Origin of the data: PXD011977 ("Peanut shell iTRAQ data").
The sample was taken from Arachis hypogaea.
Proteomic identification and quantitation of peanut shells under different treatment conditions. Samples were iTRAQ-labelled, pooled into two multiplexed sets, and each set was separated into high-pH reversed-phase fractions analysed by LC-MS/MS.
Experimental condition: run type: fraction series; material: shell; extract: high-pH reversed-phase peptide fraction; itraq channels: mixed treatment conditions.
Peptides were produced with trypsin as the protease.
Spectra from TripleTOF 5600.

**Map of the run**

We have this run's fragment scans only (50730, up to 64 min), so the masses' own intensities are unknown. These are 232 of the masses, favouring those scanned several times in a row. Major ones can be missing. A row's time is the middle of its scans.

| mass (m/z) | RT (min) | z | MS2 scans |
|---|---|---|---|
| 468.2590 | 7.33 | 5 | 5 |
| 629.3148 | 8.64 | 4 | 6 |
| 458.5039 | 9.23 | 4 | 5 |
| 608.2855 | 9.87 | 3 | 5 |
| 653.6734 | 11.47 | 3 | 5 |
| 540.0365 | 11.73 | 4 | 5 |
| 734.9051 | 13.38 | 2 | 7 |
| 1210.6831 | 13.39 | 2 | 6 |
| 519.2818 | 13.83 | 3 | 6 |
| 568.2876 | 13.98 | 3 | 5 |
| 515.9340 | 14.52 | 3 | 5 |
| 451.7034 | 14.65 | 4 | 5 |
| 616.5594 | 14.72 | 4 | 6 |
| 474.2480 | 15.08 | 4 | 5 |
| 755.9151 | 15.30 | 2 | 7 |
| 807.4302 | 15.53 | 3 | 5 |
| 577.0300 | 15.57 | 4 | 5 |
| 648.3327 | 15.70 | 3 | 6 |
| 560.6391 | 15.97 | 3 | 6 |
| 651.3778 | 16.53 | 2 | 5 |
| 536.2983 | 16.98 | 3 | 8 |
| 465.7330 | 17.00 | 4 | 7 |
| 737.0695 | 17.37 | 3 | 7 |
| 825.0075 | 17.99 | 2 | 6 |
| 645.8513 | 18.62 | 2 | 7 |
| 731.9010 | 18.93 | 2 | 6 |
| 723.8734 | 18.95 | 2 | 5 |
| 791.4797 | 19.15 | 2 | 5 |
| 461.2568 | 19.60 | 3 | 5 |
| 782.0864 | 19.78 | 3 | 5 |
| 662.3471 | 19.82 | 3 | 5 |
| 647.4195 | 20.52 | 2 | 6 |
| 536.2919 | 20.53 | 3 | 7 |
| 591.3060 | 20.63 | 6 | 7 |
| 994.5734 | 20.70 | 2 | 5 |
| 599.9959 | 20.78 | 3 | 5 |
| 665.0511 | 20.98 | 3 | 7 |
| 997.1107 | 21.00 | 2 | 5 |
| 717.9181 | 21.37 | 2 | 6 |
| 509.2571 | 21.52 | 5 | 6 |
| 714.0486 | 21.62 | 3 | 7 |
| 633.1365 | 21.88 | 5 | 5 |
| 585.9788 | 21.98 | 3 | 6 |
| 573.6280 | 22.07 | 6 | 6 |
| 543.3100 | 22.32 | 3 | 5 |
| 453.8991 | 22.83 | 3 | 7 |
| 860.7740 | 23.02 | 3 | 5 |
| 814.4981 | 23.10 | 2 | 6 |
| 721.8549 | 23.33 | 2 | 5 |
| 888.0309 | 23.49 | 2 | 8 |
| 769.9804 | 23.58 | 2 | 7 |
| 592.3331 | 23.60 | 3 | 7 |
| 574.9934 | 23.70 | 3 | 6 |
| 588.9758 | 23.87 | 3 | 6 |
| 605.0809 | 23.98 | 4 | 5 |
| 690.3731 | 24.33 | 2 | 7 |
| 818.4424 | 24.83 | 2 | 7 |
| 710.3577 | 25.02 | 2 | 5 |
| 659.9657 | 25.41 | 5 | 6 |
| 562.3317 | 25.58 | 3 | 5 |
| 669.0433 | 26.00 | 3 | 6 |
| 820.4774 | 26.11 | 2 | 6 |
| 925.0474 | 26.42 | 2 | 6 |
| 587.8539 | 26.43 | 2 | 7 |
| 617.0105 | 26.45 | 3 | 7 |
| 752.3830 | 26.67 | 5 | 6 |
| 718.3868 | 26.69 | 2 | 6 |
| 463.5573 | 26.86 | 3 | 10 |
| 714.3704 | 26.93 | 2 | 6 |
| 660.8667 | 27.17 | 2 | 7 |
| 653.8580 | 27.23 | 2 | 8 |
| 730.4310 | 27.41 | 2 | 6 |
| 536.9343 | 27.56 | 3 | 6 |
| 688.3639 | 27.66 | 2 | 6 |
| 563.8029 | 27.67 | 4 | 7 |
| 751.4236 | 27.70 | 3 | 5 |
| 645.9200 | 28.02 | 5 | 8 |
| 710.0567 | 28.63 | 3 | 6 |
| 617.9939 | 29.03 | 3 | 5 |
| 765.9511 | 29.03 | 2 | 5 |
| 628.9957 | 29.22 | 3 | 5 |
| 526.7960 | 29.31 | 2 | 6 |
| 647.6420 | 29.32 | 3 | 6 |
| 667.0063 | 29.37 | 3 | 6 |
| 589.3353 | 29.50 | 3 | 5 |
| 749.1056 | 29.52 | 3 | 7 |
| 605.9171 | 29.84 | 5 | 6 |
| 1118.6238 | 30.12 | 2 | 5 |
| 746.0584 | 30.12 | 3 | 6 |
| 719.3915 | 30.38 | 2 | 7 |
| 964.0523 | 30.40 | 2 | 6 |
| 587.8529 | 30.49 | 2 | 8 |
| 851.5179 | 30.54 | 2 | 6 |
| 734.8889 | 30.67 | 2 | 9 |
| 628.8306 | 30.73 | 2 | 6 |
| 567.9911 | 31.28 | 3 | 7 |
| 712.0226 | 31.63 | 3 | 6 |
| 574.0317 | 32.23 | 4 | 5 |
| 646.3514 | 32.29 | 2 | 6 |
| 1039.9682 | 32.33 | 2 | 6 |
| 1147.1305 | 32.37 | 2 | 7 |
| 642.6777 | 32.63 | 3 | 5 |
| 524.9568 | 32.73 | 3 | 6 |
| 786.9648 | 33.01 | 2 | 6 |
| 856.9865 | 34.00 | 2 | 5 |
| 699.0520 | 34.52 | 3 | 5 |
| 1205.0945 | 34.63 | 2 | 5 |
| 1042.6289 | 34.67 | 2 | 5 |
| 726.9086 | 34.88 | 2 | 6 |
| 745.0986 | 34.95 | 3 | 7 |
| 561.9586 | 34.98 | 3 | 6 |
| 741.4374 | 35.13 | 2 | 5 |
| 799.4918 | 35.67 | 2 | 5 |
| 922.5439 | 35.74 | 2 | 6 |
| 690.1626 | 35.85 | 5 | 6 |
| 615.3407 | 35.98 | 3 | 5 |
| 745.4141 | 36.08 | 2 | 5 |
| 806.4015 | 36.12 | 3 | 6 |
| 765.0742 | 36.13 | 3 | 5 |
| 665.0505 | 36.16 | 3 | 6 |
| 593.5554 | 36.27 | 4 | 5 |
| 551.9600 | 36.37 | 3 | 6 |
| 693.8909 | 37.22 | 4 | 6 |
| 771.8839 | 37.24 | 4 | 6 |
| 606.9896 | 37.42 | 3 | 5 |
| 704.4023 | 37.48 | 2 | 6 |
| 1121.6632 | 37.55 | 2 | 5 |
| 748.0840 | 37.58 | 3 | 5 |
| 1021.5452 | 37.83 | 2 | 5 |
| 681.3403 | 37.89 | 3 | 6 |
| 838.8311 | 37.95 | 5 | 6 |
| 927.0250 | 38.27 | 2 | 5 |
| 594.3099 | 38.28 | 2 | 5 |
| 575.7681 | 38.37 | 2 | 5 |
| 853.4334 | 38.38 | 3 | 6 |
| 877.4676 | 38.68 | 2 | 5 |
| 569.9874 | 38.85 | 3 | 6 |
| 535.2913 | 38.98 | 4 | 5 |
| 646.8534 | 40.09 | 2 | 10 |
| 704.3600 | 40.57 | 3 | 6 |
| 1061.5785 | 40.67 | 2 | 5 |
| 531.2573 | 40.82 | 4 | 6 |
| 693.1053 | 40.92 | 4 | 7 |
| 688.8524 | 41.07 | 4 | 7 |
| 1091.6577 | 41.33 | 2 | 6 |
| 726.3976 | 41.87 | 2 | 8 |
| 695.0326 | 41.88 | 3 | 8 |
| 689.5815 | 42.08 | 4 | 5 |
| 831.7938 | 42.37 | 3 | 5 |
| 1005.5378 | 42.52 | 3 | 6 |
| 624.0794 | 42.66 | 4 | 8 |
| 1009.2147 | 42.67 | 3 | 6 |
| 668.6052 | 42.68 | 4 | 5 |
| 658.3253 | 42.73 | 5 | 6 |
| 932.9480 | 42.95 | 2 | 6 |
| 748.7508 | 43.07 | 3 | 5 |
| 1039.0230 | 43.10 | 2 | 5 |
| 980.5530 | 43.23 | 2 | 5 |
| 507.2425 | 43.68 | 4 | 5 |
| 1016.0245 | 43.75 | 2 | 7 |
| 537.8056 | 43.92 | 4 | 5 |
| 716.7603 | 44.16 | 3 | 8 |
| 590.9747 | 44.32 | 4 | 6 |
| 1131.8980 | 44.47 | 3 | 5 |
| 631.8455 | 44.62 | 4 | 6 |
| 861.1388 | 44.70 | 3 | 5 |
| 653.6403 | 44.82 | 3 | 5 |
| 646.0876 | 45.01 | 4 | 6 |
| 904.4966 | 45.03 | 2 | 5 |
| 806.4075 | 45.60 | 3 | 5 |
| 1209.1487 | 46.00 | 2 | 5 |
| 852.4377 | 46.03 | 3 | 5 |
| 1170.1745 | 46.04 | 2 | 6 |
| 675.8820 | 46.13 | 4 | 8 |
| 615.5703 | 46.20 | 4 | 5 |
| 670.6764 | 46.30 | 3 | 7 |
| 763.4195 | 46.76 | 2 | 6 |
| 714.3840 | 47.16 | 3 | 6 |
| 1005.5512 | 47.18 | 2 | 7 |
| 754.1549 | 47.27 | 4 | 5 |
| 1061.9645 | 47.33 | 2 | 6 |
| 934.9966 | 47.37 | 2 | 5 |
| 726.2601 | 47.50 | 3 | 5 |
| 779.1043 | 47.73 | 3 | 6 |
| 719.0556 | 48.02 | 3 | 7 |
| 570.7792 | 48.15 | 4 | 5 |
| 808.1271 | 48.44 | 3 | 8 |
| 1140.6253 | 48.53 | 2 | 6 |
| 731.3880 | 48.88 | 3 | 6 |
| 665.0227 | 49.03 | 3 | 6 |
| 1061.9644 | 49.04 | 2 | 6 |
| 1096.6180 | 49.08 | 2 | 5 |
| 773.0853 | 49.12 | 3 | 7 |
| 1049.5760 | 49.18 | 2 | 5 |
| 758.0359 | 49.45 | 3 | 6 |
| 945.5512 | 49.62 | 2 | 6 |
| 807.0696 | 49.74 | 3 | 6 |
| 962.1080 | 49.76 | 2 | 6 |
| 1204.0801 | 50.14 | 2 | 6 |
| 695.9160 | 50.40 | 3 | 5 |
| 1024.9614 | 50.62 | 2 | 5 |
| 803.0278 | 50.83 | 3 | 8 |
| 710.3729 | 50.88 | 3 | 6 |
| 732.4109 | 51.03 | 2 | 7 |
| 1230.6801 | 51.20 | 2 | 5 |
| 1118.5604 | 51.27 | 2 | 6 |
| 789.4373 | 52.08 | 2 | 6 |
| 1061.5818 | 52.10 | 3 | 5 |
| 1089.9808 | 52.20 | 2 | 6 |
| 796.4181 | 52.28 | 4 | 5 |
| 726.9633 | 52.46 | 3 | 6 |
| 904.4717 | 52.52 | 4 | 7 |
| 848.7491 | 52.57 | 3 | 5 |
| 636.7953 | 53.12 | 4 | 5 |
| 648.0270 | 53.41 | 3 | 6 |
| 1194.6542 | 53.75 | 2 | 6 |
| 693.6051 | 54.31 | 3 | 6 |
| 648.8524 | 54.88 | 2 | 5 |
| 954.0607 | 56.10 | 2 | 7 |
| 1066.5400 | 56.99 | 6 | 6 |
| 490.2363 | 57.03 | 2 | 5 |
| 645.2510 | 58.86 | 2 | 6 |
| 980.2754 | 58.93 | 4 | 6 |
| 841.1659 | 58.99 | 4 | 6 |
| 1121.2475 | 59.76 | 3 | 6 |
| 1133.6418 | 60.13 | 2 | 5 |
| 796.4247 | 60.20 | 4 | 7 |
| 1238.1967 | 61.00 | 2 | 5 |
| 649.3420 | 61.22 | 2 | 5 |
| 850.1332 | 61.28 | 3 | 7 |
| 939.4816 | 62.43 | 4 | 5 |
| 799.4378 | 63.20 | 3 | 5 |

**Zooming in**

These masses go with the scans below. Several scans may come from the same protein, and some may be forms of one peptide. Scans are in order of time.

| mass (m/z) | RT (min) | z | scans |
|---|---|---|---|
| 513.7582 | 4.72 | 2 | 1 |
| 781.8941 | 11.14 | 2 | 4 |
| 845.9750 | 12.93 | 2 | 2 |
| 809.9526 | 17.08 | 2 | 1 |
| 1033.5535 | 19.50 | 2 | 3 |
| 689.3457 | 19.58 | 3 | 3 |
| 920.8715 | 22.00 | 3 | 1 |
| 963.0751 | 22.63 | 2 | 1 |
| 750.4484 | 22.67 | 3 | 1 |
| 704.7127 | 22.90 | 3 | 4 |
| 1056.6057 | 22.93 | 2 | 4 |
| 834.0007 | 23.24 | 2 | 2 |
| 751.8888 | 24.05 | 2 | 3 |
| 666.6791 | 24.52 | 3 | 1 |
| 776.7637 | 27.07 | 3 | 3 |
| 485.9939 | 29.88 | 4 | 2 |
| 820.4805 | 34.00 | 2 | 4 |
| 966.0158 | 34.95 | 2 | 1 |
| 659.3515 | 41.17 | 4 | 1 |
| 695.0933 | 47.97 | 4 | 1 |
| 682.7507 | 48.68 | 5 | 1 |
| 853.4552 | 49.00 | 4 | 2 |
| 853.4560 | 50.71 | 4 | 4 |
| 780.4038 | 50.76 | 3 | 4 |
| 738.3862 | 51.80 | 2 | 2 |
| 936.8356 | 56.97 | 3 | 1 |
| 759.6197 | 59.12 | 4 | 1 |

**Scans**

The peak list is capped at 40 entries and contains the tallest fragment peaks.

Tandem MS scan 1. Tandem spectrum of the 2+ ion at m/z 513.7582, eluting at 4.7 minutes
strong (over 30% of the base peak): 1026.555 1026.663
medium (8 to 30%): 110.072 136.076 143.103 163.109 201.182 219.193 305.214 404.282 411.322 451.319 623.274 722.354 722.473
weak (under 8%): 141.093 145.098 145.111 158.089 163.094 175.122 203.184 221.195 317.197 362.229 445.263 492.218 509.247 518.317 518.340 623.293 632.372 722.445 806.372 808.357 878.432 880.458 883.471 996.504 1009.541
Proposed sequence: unknown

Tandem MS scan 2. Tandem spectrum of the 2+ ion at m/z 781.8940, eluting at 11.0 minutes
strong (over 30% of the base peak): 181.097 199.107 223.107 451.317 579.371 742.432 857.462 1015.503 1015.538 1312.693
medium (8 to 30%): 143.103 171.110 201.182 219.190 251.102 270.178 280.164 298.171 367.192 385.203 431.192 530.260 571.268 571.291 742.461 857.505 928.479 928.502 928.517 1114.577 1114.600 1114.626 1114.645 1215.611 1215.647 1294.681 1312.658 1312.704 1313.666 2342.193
Proposed sequence: SYPTVSADYQK[iTRAQ8plex] (very high)
Source protein: L-ascorbate peroxidase (Ahy_A03g016822, A0A445E4E5)
Fragment assignments:
* 171.110 = int. PT-CO
* 181.097 = int. PT-H2O
* 199.107 = int. PT
* 223.107 = a2
* 251.102 = b2
* 431.192 = b4-H2O
* 451.317 = y1
* 530.260 = b5-H2O
* 571.268 = int. PTVSAD
* 579.371 = y2
* 742.432 = y3
* 857.462 = y4
* 928.502 = y5
* 1015.538 = y6
* 1114.600 = y7
* 1215.647 = y8
* 1294.681 = y9-H2O
* 1312.704 = y9

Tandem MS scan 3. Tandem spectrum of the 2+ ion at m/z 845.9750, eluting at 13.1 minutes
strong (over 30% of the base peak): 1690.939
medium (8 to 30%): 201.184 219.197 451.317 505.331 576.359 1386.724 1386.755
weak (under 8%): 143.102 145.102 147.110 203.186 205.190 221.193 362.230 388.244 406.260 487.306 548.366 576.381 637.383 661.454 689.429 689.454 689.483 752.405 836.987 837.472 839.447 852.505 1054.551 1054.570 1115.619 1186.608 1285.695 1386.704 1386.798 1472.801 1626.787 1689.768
Proposed sequence: [iTRAQ8plex]-TVAIYSDADK[iTRAQ8plex] (very high)
Source protein: Methylcrotonoyl-CoA carboxylase subunit alpha (Ahy_A02g008765, A0A445EFE9)
Fragment assignments:
* 406.260 = b1
* 451.317 = y1
* 505.331 = b2
* 548.366 = a3
* 576.359 = b3
* 637.383 = y3
* 661.454 = a4
* 689.454 = b4
* 752.405 = y4
* 836.987 = parent-H2O(2+)
* 837.472 = parent-NH3(2+)
* 839.447 = y5
* 852.505 = b5
* 1054.570 = b7
* 1186.608 = y8
* 1285.695 = y9
* 1690.939 = parent

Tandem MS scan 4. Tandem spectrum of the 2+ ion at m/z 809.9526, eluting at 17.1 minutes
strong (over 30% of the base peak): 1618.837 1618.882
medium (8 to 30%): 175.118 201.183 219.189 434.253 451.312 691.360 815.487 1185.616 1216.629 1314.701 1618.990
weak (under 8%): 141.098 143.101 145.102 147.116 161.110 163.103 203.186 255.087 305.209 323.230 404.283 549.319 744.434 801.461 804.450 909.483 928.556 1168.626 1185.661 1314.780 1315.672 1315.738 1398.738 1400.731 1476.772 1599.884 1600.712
Proposed sequence: [iTRAQ8plex]-EQEIATQNIIR (very high)
Source protein: Polyglutamine-binding protein 1 (Ahy_A03g015566, A0A445E145)
Fragment assignments:
* 175.118 = y1
* 434.253 = b1
* 691.360 = b3
* 744.434 = y6
* 804.450 = b4
* 815.487 = y7
* 928.556 = y8
* 1168.626 = y10-NH3
* 1185.661 = y10
* 1314.701 = b9-NH3

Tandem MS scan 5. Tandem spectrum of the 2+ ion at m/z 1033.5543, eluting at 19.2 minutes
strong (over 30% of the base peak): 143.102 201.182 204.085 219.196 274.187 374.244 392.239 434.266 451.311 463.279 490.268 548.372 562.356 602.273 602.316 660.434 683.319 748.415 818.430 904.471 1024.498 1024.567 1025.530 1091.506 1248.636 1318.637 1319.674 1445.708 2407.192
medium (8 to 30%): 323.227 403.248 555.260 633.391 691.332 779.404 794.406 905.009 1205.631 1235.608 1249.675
Proposed sequence: [iTRAQ8plex]-SAVADNLSGESQLSEVR (very high)
Source protein: procollagen-proline 4-dioxygenase (Ahy_A01g000900, A0A445ELT5)
Fragment assignments:
* 274.187 = y2
* 392.239 = b1
* 463.279 = b2
* 490.268 = y4
* 562.356 = b3
* 633.391 = b4
* 748.415 = b5
* 818.430 = y7
* 1248.636 = b10
* 1318.637 = y12
* 1445.708 = b12-H2O

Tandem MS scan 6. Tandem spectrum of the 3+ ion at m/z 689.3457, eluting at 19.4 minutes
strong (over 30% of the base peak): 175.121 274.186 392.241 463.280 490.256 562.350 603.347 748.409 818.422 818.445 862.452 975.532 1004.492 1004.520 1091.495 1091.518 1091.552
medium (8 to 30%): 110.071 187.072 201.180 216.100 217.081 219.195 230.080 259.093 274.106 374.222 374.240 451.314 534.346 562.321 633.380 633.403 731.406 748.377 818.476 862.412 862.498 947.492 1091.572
Same neutral mass as scan 5, at another charge and at about the same time. The peaks in common include scan 5's b1, b2, b3, b4, b5, y2, y4 and y7.
Proposed sequence: [iTRAQ8plex]-SAVADNLSGESQLSEVR (very high)
Source protein: procollagen-proline 4-dioxygenase (Ahy_A01g000900, A0A445ELT5)
Fragment assignments:
* 175.121 = y1
* 187.072 = int. AD
* 217.081 = int. ES
* 274.186 = y2
* 392.241 = b1
* 463.280 = b2
* 490.256 = y4
* 534.346 = a3
* 562.350 = b3
* 603.347 = y5
* 633.380 = b4
* 731.406 = y6
* 748.409 = b5
* 818.445 = y7
* 862.452 = b6
* 947.492 = y8
* 975.532 = b7
* 1004.492 = y9
* 1091.518 = y10

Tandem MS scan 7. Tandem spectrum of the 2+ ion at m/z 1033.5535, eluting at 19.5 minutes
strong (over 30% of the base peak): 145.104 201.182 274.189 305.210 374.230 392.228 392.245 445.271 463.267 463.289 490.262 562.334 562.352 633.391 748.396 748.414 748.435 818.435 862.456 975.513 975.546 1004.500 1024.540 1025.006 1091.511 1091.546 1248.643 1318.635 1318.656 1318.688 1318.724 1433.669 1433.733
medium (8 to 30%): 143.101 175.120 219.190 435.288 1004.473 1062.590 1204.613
The same precursor as scan 5 and at about the same time. Shared peaks include that scan's b3, b4, b5, b10, y2, y4, y7 and y12.
Proposed sequence: [iTRAQ8plex]-SAVADNLSGESQLSEVR (very high)
Source protein: procollagen-proline 4-dioxygenase (Ahy_A01g000900, A0A445ELT5)
Fragment assignments:
* 175.120 = y1
* 274.189 = y2
* 392.245 = b1
* 435.288 = a2
* 445.271 = b2-H2O
* 463.289 = b2
* 490.262 = y4
* 562.352 = b3
* 633.391 = b4
* 748.414 = b5
* 818.435 = y7
* 862.456 = b6
* 975.546 = b7
* 1004.500 = y9
* 1024.540 = parent-H2O(2+)
* 1025.006 = parent-NH3(2+)
* 1062.590 = b8
* 1091.546 = y10
* 1204.613 = y11
* 1248.643 = b10
* 1318.635 = b11-NH3
* 1318.656 = y12
* 1433.669 = y13

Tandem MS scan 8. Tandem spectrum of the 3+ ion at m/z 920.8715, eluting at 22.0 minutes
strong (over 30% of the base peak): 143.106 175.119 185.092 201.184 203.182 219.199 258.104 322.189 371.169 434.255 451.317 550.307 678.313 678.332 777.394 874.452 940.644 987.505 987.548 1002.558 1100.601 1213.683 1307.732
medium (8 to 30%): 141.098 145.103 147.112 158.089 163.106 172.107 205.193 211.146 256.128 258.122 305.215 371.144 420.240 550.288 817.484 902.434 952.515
Proposed sequence: [iTRAQ8plex]-EEDVPLIIIQHNDGK[iTRAQ8plex]K[iTRAQ8plex] (very high)
Source protein: Protein disulfide-isomerase (Ahy_A07g033739, A0A445C9Y8)
Fragment assignments:
* 305.215 = cleaved tag
* 434.255 = b1
* 451.317 = y1
* 678.332 = b3
* 777.394 = b4
* 874.452 = b5
* 940.644 = y3
* 987.548 = b6
* 1100.601 = b7
* 1213.683 = b8

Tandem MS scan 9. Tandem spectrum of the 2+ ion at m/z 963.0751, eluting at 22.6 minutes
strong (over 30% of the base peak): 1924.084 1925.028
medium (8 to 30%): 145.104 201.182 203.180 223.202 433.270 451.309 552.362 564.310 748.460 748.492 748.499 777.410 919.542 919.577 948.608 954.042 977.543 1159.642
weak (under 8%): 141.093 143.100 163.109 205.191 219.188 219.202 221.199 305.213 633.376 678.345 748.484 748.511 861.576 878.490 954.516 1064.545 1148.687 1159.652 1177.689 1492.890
Proposed sequence: [iTRAQ8plex]-QMNVTVSIPVTK[iTRAQ8plex] (very high)
Source protein: Enhancer of mRNA-decapping protein 4 WD40 repeat region domain-containing protein (Ahy_B04g069650, A0A444ZD55)
Fragment assignments:
* 305.213 = cleaved tag
* 433.270 = b1
* 552.362 = y2
* 564.310 = b2
* 678.345 = b3
* 748.484 = y4
* 777.410 = b4
* 861.576 = y5
* 948.608 = y6
* 977.543 = b6
* 1159.642 = b8-H2O
* 1492.890 = y11

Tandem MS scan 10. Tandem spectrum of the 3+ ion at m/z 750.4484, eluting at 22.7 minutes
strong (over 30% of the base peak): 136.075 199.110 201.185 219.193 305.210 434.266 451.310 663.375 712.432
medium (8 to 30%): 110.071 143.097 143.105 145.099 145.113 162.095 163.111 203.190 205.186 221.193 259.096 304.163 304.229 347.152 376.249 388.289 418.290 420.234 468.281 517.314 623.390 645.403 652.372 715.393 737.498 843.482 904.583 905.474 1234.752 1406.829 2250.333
Proposed sequence: [iTRAQ8plex]-K[iTRAQ8plex]ITVDSATLFNK[iTRAQ8plex] (low)
Source protein: 1-deoxy-D-xylulose-5-phosphate reductoisomerase (Ahy_A01g001970, A0A445EQ23), if the peptide is right
Fragment assignments:
* 305.210 = cleaved tag
* 451.310 = y1
* 712.432 = y3
* 1234.752 = b6-H2O
* 1406.829 = b8-H2O

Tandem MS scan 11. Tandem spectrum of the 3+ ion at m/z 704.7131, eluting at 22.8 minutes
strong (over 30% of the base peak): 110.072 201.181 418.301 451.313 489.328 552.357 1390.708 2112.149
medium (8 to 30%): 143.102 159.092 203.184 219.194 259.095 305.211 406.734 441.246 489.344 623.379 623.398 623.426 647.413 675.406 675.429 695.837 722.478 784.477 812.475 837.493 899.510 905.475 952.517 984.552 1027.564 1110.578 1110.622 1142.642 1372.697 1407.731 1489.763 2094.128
Proposed sequence: [iTRAQ8plex]-LAWHSAGTFDVATK[iTRAQ8plex] (very high)
Source protein: L-ascorbate peroxidase (Ahy_A03g016822, A0A445E4E5)
Fragment assignments:
* 110.072 = imm(H)
* 159.092 = imm(W)
* 305.211 = cleaved tag
* 406.734 = b4(2+)
* 418.301 = b1
* 441.246 = b5-H2O(2+)
* 451.313 = y1
* 489.328 = b2
* 552.357 = y2
* 623.398 = y3
* 647.413 = a3
* 675.406 = b3
* 722.478 = y4
* 784.477 = a4
* 812.475 = b4
* 837.493 = y5
* 899.510 = b5
* 952.517 = b6-H2O
* 984.552 = y6
* 1027.564 = b7
* 1110.578 = b8-H2O
* 1142.642 = y8
* 1372.697 = b10-H2O
* 1390.708 = b10
* 1489.763 = b11
* 2112.149 = parent

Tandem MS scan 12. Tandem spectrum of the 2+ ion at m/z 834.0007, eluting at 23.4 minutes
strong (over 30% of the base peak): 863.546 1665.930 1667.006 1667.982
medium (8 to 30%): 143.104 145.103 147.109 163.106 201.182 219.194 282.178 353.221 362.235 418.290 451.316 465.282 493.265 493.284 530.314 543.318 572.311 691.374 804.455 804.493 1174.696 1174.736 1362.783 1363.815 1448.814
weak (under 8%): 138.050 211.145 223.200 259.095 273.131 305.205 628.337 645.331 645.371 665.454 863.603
Proposed sequence: [iTRAQ8plex]-GMPTIPTTLK[iTRAQ8plex] (very high)
Source protein: hydroxyacylglutathione hydrolase (Ahy_A08g039037, A0A445BVB3)
Fragment assignments:
* 362.235 = b1
* 451.316 = y1
* 465.282 = a2
* 493.265 = b2
* 572.311 = b3-H2O
* 665.454 = y3
* 691.374 = b4
* 804.455 = b5
* 863.546 = y5
* 1174.736 = y8
* 1667.006 = parent

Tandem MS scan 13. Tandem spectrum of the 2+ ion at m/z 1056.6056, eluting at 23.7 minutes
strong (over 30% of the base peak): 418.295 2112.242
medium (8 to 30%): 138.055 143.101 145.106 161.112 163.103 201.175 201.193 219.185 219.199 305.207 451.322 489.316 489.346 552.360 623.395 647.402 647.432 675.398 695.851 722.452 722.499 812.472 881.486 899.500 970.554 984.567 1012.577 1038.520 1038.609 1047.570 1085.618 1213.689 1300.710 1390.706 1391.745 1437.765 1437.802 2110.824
The same neutral mass as scan 11, in a different charge state. Recurring here: that scan's b1, b4, b5, b10, y1, y2, y3 and y6.
Proposed sequence: [iTRAQ8plex]-LAWHSAGTFDVATK[iTRAQ8plex] (very high)
Source protein: L-ascorbate peroxidase (Ahy_A03g016822, A0A445E4E5)
Fragment assignments:
* 418.295 = b1
* 451.322 = y1
* 552.360 = y2
* 623.395 = y3
* 695.851 = b10(2+)
* 812.472 = b4
* 881.486 = b5-H2O
* 899.500 = b5
* 970.554 = b6
* 984.567 = y6
* 1047.570 = parent-H2O(2+)
* 1085.618 = y7
* 1213.689 = y9
* 1300.710 = y10
* 1390.706 = b10
* 1437.765 = y11

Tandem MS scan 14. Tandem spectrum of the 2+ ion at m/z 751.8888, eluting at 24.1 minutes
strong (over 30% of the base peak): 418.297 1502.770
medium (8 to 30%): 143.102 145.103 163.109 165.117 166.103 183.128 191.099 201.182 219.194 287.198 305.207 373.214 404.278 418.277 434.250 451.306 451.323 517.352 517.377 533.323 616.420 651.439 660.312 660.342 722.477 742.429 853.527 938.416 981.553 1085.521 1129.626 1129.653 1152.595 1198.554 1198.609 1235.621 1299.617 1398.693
Proposed sequence: [iTRAQ8plex]-LFYDGEEVAR (high)
Source protein: Thioredoxin domain-containing protein (Ahy_A03g016840, A0A445E4G3)
Fragment assignments:
* 418.297 = b1
* 660.342 = y6
* 938.416 = y8
* 1502.770 = parent

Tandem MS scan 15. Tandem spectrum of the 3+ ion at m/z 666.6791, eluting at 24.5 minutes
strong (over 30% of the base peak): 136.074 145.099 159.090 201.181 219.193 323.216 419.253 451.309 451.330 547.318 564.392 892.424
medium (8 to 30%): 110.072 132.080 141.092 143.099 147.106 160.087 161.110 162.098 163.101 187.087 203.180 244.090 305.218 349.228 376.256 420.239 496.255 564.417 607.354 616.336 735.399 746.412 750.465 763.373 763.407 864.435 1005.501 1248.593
Proposed sequence: [iTRAQ8plex]-NQSEELNEWIK[iTRAQ8plex] (very high)
Source protein: Glycosyltransferase (Ahy_A06g029067, A0A445CSC6)
Fragment assignments:
* 159.090 = imm(W)
* 419.253 = b1
* 451.309 = y1
* 547.318 = b2
* 564.392 = y2
* 616.336 = b3-H2O
* 750.465 = y3
* 763.373 = b4
* 864.435 = a5
* 892.424 = b5
* 1005.501 = b6
* 1248.593 = b8

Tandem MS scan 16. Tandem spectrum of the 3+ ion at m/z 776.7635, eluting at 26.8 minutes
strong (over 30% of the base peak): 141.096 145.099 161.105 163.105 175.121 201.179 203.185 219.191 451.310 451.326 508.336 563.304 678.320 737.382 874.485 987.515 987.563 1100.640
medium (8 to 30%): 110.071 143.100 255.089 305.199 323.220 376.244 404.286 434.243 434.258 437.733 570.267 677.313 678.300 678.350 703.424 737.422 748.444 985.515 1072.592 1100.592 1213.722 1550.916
Relative to scan 8, the neutral mass is about 432.32 Da lighter. Recurring here: scan 8's b1, b3, b7 and y1.
Proposed sequence: [iTRAQ8plex]-EEDVPLIIIQHNDGK[iTRAQ8plex] (very high)
Source protein: Protein disulfide-isomerase (Ahy_A07g033739, A0A445C9Y8)
Fragment assignments:
* 110.071 = imm(H)
* 434.258 = b1
* 437.733 = y5(2+)
* 451.326 = y1
* 508.336 = y2
* 563.304 = b2
* 678.320 = b3
* 737.422 = y4
* 874.485 = y5
* 985.515 = y6-NH3
* 987.515 = b6
* 1100.592 = b7
* 1213.722 = b8

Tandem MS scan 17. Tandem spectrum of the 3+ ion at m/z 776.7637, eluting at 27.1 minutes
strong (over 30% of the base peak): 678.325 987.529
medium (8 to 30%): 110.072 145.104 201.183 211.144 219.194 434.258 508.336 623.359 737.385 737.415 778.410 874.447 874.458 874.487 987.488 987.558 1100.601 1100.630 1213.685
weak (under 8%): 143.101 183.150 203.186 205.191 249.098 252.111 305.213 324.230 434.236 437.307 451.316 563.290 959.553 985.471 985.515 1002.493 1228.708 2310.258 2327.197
Same precursor as scan 16 and at about the same time. Recurring here: that scan's b1, b3, b6, b7, y1, y2 and y4.
Proposed sequence: [iTRAQ8plex]-EEDVPLIIIQHNDGK[iTRAQ8plex] (very high)
Source protein: Protein disulfide-isomerase (Ahy_A07g033739, A0A445C9Y8)
Fragment assignments:
* 110.072 = imm(H)
* 183.150 = int. PL-CO
* 211.144 = int. PL
* 252.111 = int. HN
* 305.213 = cleaved tag
* 324.230 = int. PLI
* 434.258 = b1
* 437.307 = int. PLII
* 451.316 = y1
* 508.336 = y2
* 563.290 = b2
* 623.359 = y3
* 678.325 = b3
* 737.415 = y4
* 874.447 = b5
* 874.458 = y5
* 874.487 = y13-H2O(2+)
* 985.515 = y6-NH3
* 987.529 = b6
* 1100.601 = b7
* 1213.685 = b8
* 1228.708 = y8

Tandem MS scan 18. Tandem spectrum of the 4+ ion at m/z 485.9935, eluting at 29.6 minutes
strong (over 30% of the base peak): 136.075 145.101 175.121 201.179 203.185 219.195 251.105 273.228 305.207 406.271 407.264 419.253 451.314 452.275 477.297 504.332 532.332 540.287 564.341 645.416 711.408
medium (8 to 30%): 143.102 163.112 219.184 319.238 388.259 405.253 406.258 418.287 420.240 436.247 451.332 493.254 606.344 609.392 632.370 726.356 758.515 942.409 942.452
Proposed sequence: [iTRAQ8plex]-FVDYGLSEADHEVR (high)
Source protein: Serine hydroxymethyltransferase (Ahy_A10g051287, A0A445BCA2)
Fragment assignments:
* 136.075 = imm(Y)
* 175.121 = y1
* 452.275 = b1
* 540.287 = y4
* 726.356 = y6
* 942.409 = y8

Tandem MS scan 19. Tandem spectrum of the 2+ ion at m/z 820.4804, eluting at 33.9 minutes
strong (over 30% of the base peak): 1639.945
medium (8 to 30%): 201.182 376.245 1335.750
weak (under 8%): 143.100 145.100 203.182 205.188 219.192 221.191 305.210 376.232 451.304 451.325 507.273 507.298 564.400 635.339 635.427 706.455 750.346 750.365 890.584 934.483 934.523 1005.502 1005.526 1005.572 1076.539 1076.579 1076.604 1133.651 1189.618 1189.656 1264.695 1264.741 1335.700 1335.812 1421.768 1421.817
Proposed sequence: [iTRAQ8plex]-AMQDALAALK[iTRAQ8plex] (very high)
Source protein: Uncharacterized protein (Ahy_A04g017068, A0A445D9V5)
Fragment assignments:
* 305.210 = cleaved tag
* 376.245 = b1
* 451.325 = y1
* 507.298 = b2
* 564.400 = y2
* 635.339 = b3
* 635.427 = y3
* 750.365 = b4
* 890.584 = y6
* 934.483 = b6
* 1005.526 = b7
* 1076.579 = b8
* 1189.656 = b9
* 1264.741 = y9

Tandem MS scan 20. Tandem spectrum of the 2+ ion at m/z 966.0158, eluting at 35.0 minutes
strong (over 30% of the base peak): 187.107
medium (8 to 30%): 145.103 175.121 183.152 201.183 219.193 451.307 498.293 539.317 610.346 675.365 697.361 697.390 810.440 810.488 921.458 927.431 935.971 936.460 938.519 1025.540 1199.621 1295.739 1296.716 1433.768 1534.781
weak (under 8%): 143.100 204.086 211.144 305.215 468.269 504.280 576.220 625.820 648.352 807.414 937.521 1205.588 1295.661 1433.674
Proposed sequence: [iTRAQ8plex]-YAASLQSSSSFTPIPA (very high)
Source protein: 1-deoxy-D-xylulose-5-phosphate reductoisomerase (Ahy_A01g001970, A0A445EQ23)
Fragment assignments:
* 187.107 = y2
* 211.144 = int. PI
* 305.215 = cleaved tag
* 468.269 = b1
* 498.293 = y5
* 539.317 = b2
* 610.346 = b3
* 697.390 = b4
* 938.519 = b6
* 1025.540 = b7
* 1199.621 = b9
* 1534.781 = b12

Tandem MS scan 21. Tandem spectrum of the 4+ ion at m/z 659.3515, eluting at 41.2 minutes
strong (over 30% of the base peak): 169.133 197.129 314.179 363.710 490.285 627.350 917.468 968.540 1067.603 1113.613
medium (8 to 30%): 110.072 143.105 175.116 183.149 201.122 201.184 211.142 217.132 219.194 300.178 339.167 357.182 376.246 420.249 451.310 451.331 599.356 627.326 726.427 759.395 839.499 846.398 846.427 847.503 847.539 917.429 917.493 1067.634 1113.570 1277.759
Proposed sequence: [iTRAQ8plex]-AGGHVIEVPLPFPVASNEEIVR (very high)
Source protein: Aminotransferase class V domain-containing protein (Ahy_B06g080886, A0A444YJG9)
Fragment assignments:
* 110.072 = imm(H)
* 169.133 = int. VP-CO
* 175.116 = y1
* 183.149 = int. PL-CO
* 197.129 = int. VP
* 211.142 = int. PL
* 314.179 = b4(2+)
* 363.710 = b5(2+)
* 376.246 = b1
* 420.249 = b6(2+)
* 490.285 = b3
* 599.356 = a4
* 627.350 = b4
* 726.427 = b5
* 759.395 = y6
* 839.499 = b6
* 846.427 = y7
* 917.468 = y8
* 968.540 = b7
* 1067.603 = b8
* 1113.570 = y10
* 1277.759 = b10

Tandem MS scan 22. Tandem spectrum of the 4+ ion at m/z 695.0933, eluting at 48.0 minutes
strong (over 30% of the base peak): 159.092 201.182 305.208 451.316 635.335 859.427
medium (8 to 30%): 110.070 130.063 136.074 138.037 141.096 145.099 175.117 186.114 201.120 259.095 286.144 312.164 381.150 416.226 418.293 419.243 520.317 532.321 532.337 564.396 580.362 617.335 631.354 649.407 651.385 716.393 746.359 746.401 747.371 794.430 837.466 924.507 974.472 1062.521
Proposed sequence: [iTRAQ8plex]-GWSVPSDSNFNPFNSWAEK[iTRAQ8plex] (high)
Source protein: Phytocyanin domain-containing protein (Ahy_A03g015012, A0A445DZD0)
Fragment assignments:
* 159.092 = imm(W)
* 419.243 = y4(2+)
* 451.316 = y1
* 520.317 = a2
* 580.362 = y2
* 617.335 = b3-H2O
* 635.335 = b3
* 716.393 = b4-H2O
* 837.466 = y4
* 924.507 = y5

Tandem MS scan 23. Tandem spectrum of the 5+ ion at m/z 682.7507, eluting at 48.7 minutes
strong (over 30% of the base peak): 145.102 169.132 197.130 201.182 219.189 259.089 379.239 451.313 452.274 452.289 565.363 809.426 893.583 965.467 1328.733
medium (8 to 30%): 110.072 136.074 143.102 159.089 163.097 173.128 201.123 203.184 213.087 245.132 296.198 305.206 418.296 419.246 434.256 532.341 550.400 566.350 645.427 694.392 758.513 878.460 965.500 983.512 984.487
Proposed sequence: [iTRAQ8plex]-FIEDSSIPVVTVFNNDPSNHPFVVK[iTRAQ8plex] (high)
Source protein: Protein disulfide-isomerase (Ahy_A07g033739, A0A445C9Y8)
Fragment assignments:
* 110.072 = imm(H)
* 451.313 = y1
* 452.274 = b1
* 565.363 = b2
* 694.392 = b3
* 809.426 = b4
* 878.460 = b5-H2O
* 893.583 = y5
* 965.500 = b6-H2O
* 983.512 = b6
* 1328.733 = y9

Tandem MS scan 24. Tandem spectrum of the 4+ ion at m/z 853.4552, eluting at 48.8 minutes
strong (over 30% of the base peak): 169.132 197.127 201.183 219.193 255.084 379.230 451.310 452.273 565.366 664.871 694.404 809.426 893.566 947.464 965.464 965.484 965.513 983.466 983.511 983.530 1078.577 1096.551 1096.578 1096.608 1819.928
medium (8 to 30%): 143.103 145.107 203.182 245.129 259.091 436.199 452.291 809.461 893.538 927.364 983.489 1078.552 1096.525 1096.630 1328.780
Proposed sequence: [iTRAQ8plex]-FIEDSSIPVVTVFNNDPSNHPFVVK[iTRAQ8plex] via the M+1 peak (low); [iTRAQ8plex]-FIEDSSIPVVTVFNN[Deamidated]DPSNHPFVVK[iTRAQ8plex] (very low); [iTRAQ8plex]-FIEDSSIPVVTVFN[Deamidated]NDPSNHPFVVK[iTRAQ8plex] (very low)
Source protein: Protein disulfide-isomerase (Ahy_A07g033739, A0A445C9Y8)
Fragment assignments, taking the likeliest candidate:
* 451.310 = y1
* 452.273 = b1
* 565.366 = b2
* 664.871 = y9(2+)
* 694.404 = b3
* 809.426 = b4
* 893.566 = y5
* 965.484 = b6-H2O
* 983.489 = b6
* 1078.577 = b7-H2O
* 1096.578 = b7
* 1328.780 = y9

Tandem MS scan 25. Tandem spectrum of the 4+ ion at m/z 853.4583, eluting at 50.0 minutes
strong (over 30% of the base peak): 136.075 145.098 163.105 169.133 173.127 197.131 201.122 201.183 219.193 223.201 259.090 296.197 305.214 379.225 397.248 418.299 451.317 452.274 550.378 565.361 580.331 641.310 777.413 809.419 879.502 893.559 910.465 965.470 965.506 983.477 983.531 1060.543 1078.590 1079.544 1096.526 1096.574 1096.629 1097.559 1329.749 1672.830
Compared with scan 23, this peptide measures about 1.09 Da heavier. Recurring here: that scan's b1, b2, b4 and y1.
Proposed sequence: [iTRAQ8plex]-FIEDSSIPVVTVFNNDPSN[Deamidated]HPFVVK[iTRAQ8plex] (low); [iTRAQ8plex]-FIEDSSIPVVTVFNN[Deamidated]DPSNHPFVVK[iTRAQ8plex] (very low); [iTRAQ8plex]-FIEDSSIPVVTVFN[Deamidated]NDPSNHPFVVK[iTRAQ8plex] (very low); [iTRAQ8plex]-FIEDSSIPVVTVFNNDPSNHPFVVK[iTRAQ8plex] via the M+1 peak (very low)
Source protein: Protein disulfide-isomerase (Ahy_A07g033739, A0A445C9Y8)
Fragment assignments, taking the likeliest candidate:
* 451.317 = y1
* 452.274 = b1
* 550.378 = y2
* 565.361 = b2
* 809.419 = b4
* 893.559 = y5
* 910.465 = y13(2+)
* 965.506 = b6-H2O
* 983.477 = b6
* 1078.590 = b7-H2O
* 1096.574 = b7
* 1329.749 = y9
* 1672.830 = y12

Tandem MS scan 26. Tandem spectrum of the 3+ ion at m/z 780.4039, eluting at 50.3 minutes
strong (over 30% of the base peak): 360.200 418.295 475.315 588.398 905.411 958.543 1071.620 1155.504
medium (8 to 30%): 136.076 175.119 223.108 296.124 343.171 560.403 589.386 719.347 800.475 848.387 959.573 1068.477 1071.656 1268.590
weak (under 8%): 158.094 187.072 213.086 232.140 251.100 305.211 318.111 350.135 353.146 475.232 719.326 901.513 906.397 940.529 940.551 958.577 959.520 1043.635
Proposed sequence: [iTRAQ8plex]-LGLPDTGLISYGEMLDQGR (very high)
Source protein: Uncharacterized protein (Ahy_A04g017068, A0A445D9V5)
Fragment assignments:
* 136.076 = imm(Y)
* 158.094 = y1-NH3
* 175.119 = y1
* 187.072 = int. GE
* 213.086 = int. PD
* 223.108 = int. SY-CO
* 232.140 = y2
* 251.100 = int. SY
* 305.211 = cleaved tag
* 318.111 = int. GEM
* 343.171 = y3-NH3
* 350.135 = int. YGE
* 360.200 = y3
* 418.295 = b1
* 475.232 = y4
* 475.315 = b2
* 560.403 = a3
* 588.398 = b3
* 719.347 = y6
* 800.475 = b5
* 848.387 = y7
* 901.513 = b6
* 905.411 = y8
* 940.551 = b7-H2O
* 958.543 = b7
* 1043.635 = a8
* 1068.477 = y9
* 1071.620 = b8
* 1155.504 = y10
* 1268.590 = y11

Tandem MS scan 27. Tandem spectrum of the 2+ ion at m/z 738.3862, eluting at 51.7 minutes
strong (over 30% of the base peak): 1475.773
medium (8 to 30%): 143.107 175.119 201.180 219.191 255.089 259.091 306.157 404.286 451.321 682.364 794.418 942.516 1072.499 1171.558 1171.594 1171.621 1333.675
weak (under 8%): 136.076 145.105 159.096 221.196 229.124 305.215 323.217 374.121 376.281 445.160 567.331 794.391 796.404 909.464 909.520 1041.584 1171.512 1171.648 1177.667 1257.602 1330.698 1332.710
Proposed sequence: [iTRAQ8plex]-VYDFIVEMR (very high)
Source protein: Glutathione S-transferase (Ahy_A07g036946, A0A445CHF7)
Fragment assignments:
* 136.076 = imm(Y)
* 175.119 = y1
* 306.157 = y2
* 376.281 = a1
* 567.331 = b2
* 682.364 = b3
* 794.418 = y6
* 942.516 = b5
* 1041.584 = b6
* 1072.499 = y8
* 1475.773 = parent

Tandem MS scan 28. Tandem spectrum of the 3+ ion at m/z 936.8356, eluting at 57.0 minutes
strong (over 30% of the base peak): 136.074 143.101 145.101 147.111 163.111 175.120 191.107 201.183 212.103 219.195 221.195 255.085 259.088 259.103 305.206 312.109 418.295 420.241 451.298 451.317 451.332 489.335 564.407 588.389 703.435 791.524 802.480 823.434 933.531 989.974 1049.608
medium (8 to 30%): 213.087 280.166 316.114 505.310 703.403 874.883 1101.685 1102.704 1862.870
Proposed sequence: [iTRAQ8plex]-ALVDVMESLSGDADPGGVGGLIK[iTRAQ8plex] (high)
Source protein: 1,3-beta-glucan synthase (Ahy_A03g014009, A0A445DWY8)
Fragment assignments:
* 212.103 = int. PGG
* 451.317 = y1
* 489.335 = b2
* 564.407 = y2
* 703.435 = b4
* 791.524 = y5
* 933.531 = b6
* 1101.685 = y9

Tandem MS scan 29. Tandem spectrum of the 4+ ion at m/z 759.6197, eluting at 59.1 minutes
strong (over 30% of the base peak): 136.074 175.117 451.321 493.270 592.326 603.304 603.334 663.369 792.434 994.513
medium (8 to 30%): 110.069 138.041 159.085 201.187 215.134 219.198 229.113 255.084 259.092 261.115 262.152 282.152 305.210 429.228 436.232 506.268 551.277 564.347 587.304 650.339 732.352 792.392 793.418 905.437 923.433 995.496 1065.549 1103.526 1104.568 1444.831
Proposed sequence: [iTRAQ8plex]-MGVAEMAAYGTVVNSFEELEPPYAR (high)
Source protein: Glycosyltransferase (Ahy_A06g029067, A0A445CSC6)
Fragment assignments:
* 136.074 = imm(Y)
* 175.117 = y1
* 259.092 = int. EE
* 305.210 = cleaved tag
* 493.270 = b2
* 506.268 = y4
* 564.347 = a3
* 603.334 = y5
* 663.369 = b4
* 732.352 = y6
* 792.434 = b5
* 905.437 = b6-H2O
* 994.513 = b7
* 1065.549 = b8
* 1103.526 = y9

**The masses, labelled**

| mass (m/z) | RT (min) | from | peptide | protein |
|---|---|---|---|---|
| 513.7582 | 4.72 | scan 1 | unassigned | - |
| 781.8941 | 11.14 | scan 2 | SYPTVSADYQK[iTRAQ8plex] | L-ascorbate peroxidase (A0A445E4E5) |
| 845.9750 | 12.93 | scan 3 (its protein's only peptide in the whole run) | [iTRAQ8plex]-TVAIYSDADK[iTRAQ8plex] | Methylcrotonoyl-CoA carboxylase subunit alpha (A0A445EFE9) (rests on one peptide) |
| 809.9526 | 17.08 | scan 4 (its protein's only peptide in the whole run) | [iTRAQ8plex]-EQEIATQNIIR | Polyglutamine-binding protein 1 (A0A445E145) (rests on one peptide) |
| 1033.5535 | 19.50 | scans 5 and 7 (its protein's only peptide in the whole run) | [iTRAQ8plex]-SAVADNLSGESQLSEVR | procollagen-proline 4-dioxygenase (A0A445ELT5) (rests on one peptide) |
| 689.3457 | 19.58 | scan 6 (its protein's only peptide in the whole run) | [iTRAQ8plex]-SAVADNLSGESQLSEVR | procollagen-proline 4-dioxygenase (A0A445ELT5) (rests on one peptide) |
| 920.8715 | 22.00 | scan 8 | [iTRAQ8plex]-EEDVPLIIIQHNDGK[iTRAQ8plex]K[iTRAQ8plex] | Protein disulfide-isomerase (A0A445C9Y8) |
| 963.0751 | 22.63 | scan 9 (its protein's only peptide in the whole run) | [iTRAQ8plex]-QMNVTVSIPVTK[iTRAQ8plex] | Enhancer of mRNA-decapping protein 4 WD40 repeat region domain-containing protein (A0A444ZD55) (rests on one peptide) |
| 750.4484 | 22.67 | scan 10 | [iTRAQ8plex]-K[iTRAQ8plex]ITVDSATLFNK[iTRAQ8plex] (uncertain) | 1-deoxy-D-xylulose-5-phosphate reductoisomerase (A0A445EQ23), if the peptide is right |
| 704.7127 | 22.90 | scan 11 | [iTRAQ8plex]-LAWHSAGTFDVATK[iTRAQ8plex] | L-ascorbate peroxidase (A0A445E4E5) |
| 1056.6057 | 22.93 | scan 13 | [iTRAQ8plex]-LAWHSAGTFDVATK[iTRAQ8plex] | L-ascorbate peroxidase (A0A445E4E5) |
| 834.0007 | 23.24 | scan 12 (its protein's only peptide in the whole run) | [iTRAQ8plex]-GMPTIPTTLK[iTRAQ8plex] | hydroxyacylglutathione hydrolase (A0A445BVB3) (rests on one peptide) |
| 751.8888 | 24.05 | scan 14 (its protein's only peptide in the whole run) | [iTRAQ8plex]-LFYDGEEVAR | Thioredoxin domain-containing protein (A0A445E4G3) (rests on one peptide) |
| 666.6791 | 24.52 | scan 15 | [iTRAQ8plex]-NQSEELNEWIK[iTRAQ8plex] | Glycosyltransferase (A0A445CSC6) |
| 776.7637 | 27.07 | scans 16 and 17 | [iTRAQ8plex]-EEDVPLIIIQHNDGK[iTRAQ8plex] | Protein disulfide-isomerase (A0A445C9Y8) |
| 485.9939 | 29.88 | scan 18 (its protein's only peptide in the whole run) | [iTRAQ8plex]-FVDYGLSEADHEVR | Serine hydroxymethyltransferase (A0A445BCA2) (rests on one peptide) |
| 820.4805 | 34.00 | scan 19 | [iTRAQ8plex]-AMQDALAALK[iTRAQ8plex] | Uncharacterized protein (A0A445D9V5) |
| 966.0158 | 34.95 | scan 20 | [iTRAQ8plex]-YAASLQSSSSFTPIPA | 1-deoxy-D-xylulose-5-phosphate reductoisomerase (A0A445EQ23) |
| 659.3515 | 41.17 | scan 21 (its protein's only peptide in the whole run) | [iTRAQ8plex]-AGGHVIEVPLPFPVASNEEIVR | Aminotransferase class V domain-containing protein (A0A444YJG9) (rests on one peptide) |
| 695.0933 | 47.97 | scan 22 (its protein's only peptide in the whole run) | [iTRAQ8plex]-GWSVPSDSNFNPFNSWAEK[iTRAQ8plex] | Phytocyanin domain-containing protein (A0A445DZD0) (rests on one peptide) |
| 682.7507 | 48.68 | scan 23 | [iTRAQ8plex]-FIEDSSIPVVTVFNNDPSNHPFVVK[iTRAQ8plex] | Protein disulfide-isomerase (A0A445C9Y8) |
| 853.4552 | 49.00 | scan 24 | [iTRAQ8plex]-FIEDSSIPVVTVFNNDPSNHPFVVK[iTRAQ8plex] via the M+1 peak (modification uncertain) | Protein disulfide-isomerase (A0A445C9Y8) |
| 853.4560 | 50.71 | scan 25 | [iTRAQ8plex]-FIEDSSIPVVTVFNNDPSN[Deamidated]HPFVVK[iTRAQ8plex] (modification uncertain) | Protein disulfide-isomerase (A0A445C9Y8) |
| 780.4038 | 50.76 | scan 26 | [iTRAQ8plex]-LGLPDTGLISYGEMLDQGR | Uncharacterized protein (A0A445D9V5) |
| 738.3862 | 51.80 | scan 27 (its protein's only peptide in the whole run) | [iTRAQ8plex]-VYDFIVEMR | Glutathione S-transferase (A0A445CHF7) (rests on one peptide) |
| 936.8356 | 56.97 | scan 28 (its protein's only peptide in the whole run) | [iTRAQ8plex]-ALVDVMESLSGDADPGGVGGLIK[iTRAQ8plex] | 1,3-beta-glucan synthase (A0A445DWY8) (rests on one peptide) |
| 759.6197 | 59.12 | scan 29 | [iTRAQ8plex]-MGVAEMAAYGTVVNSFEELEPPYAR | Glycosyltransferase (A0A445CSC6) |

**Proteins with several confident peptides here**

- Scans 2, 11 and 13: 2 peptides of L-ascorbate peroxidase (Ahy_A03g016822, A0A445E4E5). These scans cover residues 4-14 and 39-52 of its 357 residues.
- Scans 8, 16, 17, 23, 24 and 25: 3 peptides of Protein disulfide-isomerase (Ahy_A07g033739, A0A445C9Y8). These scans cover residues 241-265 and 325-340 of its 509 residues.
- Scans 15 and 29: 2 peptides of Glycosyltransferase (Ahy_A06g029067, A0A445CSC6). These scans cover residues 211-235 and 325-335 of its 528 residues.
- Scans 19 and 26: 2 peptides of Uncharacterized protein (Ahy_A04g017068, A0A445D9V5). These scans cover residues 135-153 and 330-339 of its 446 residues.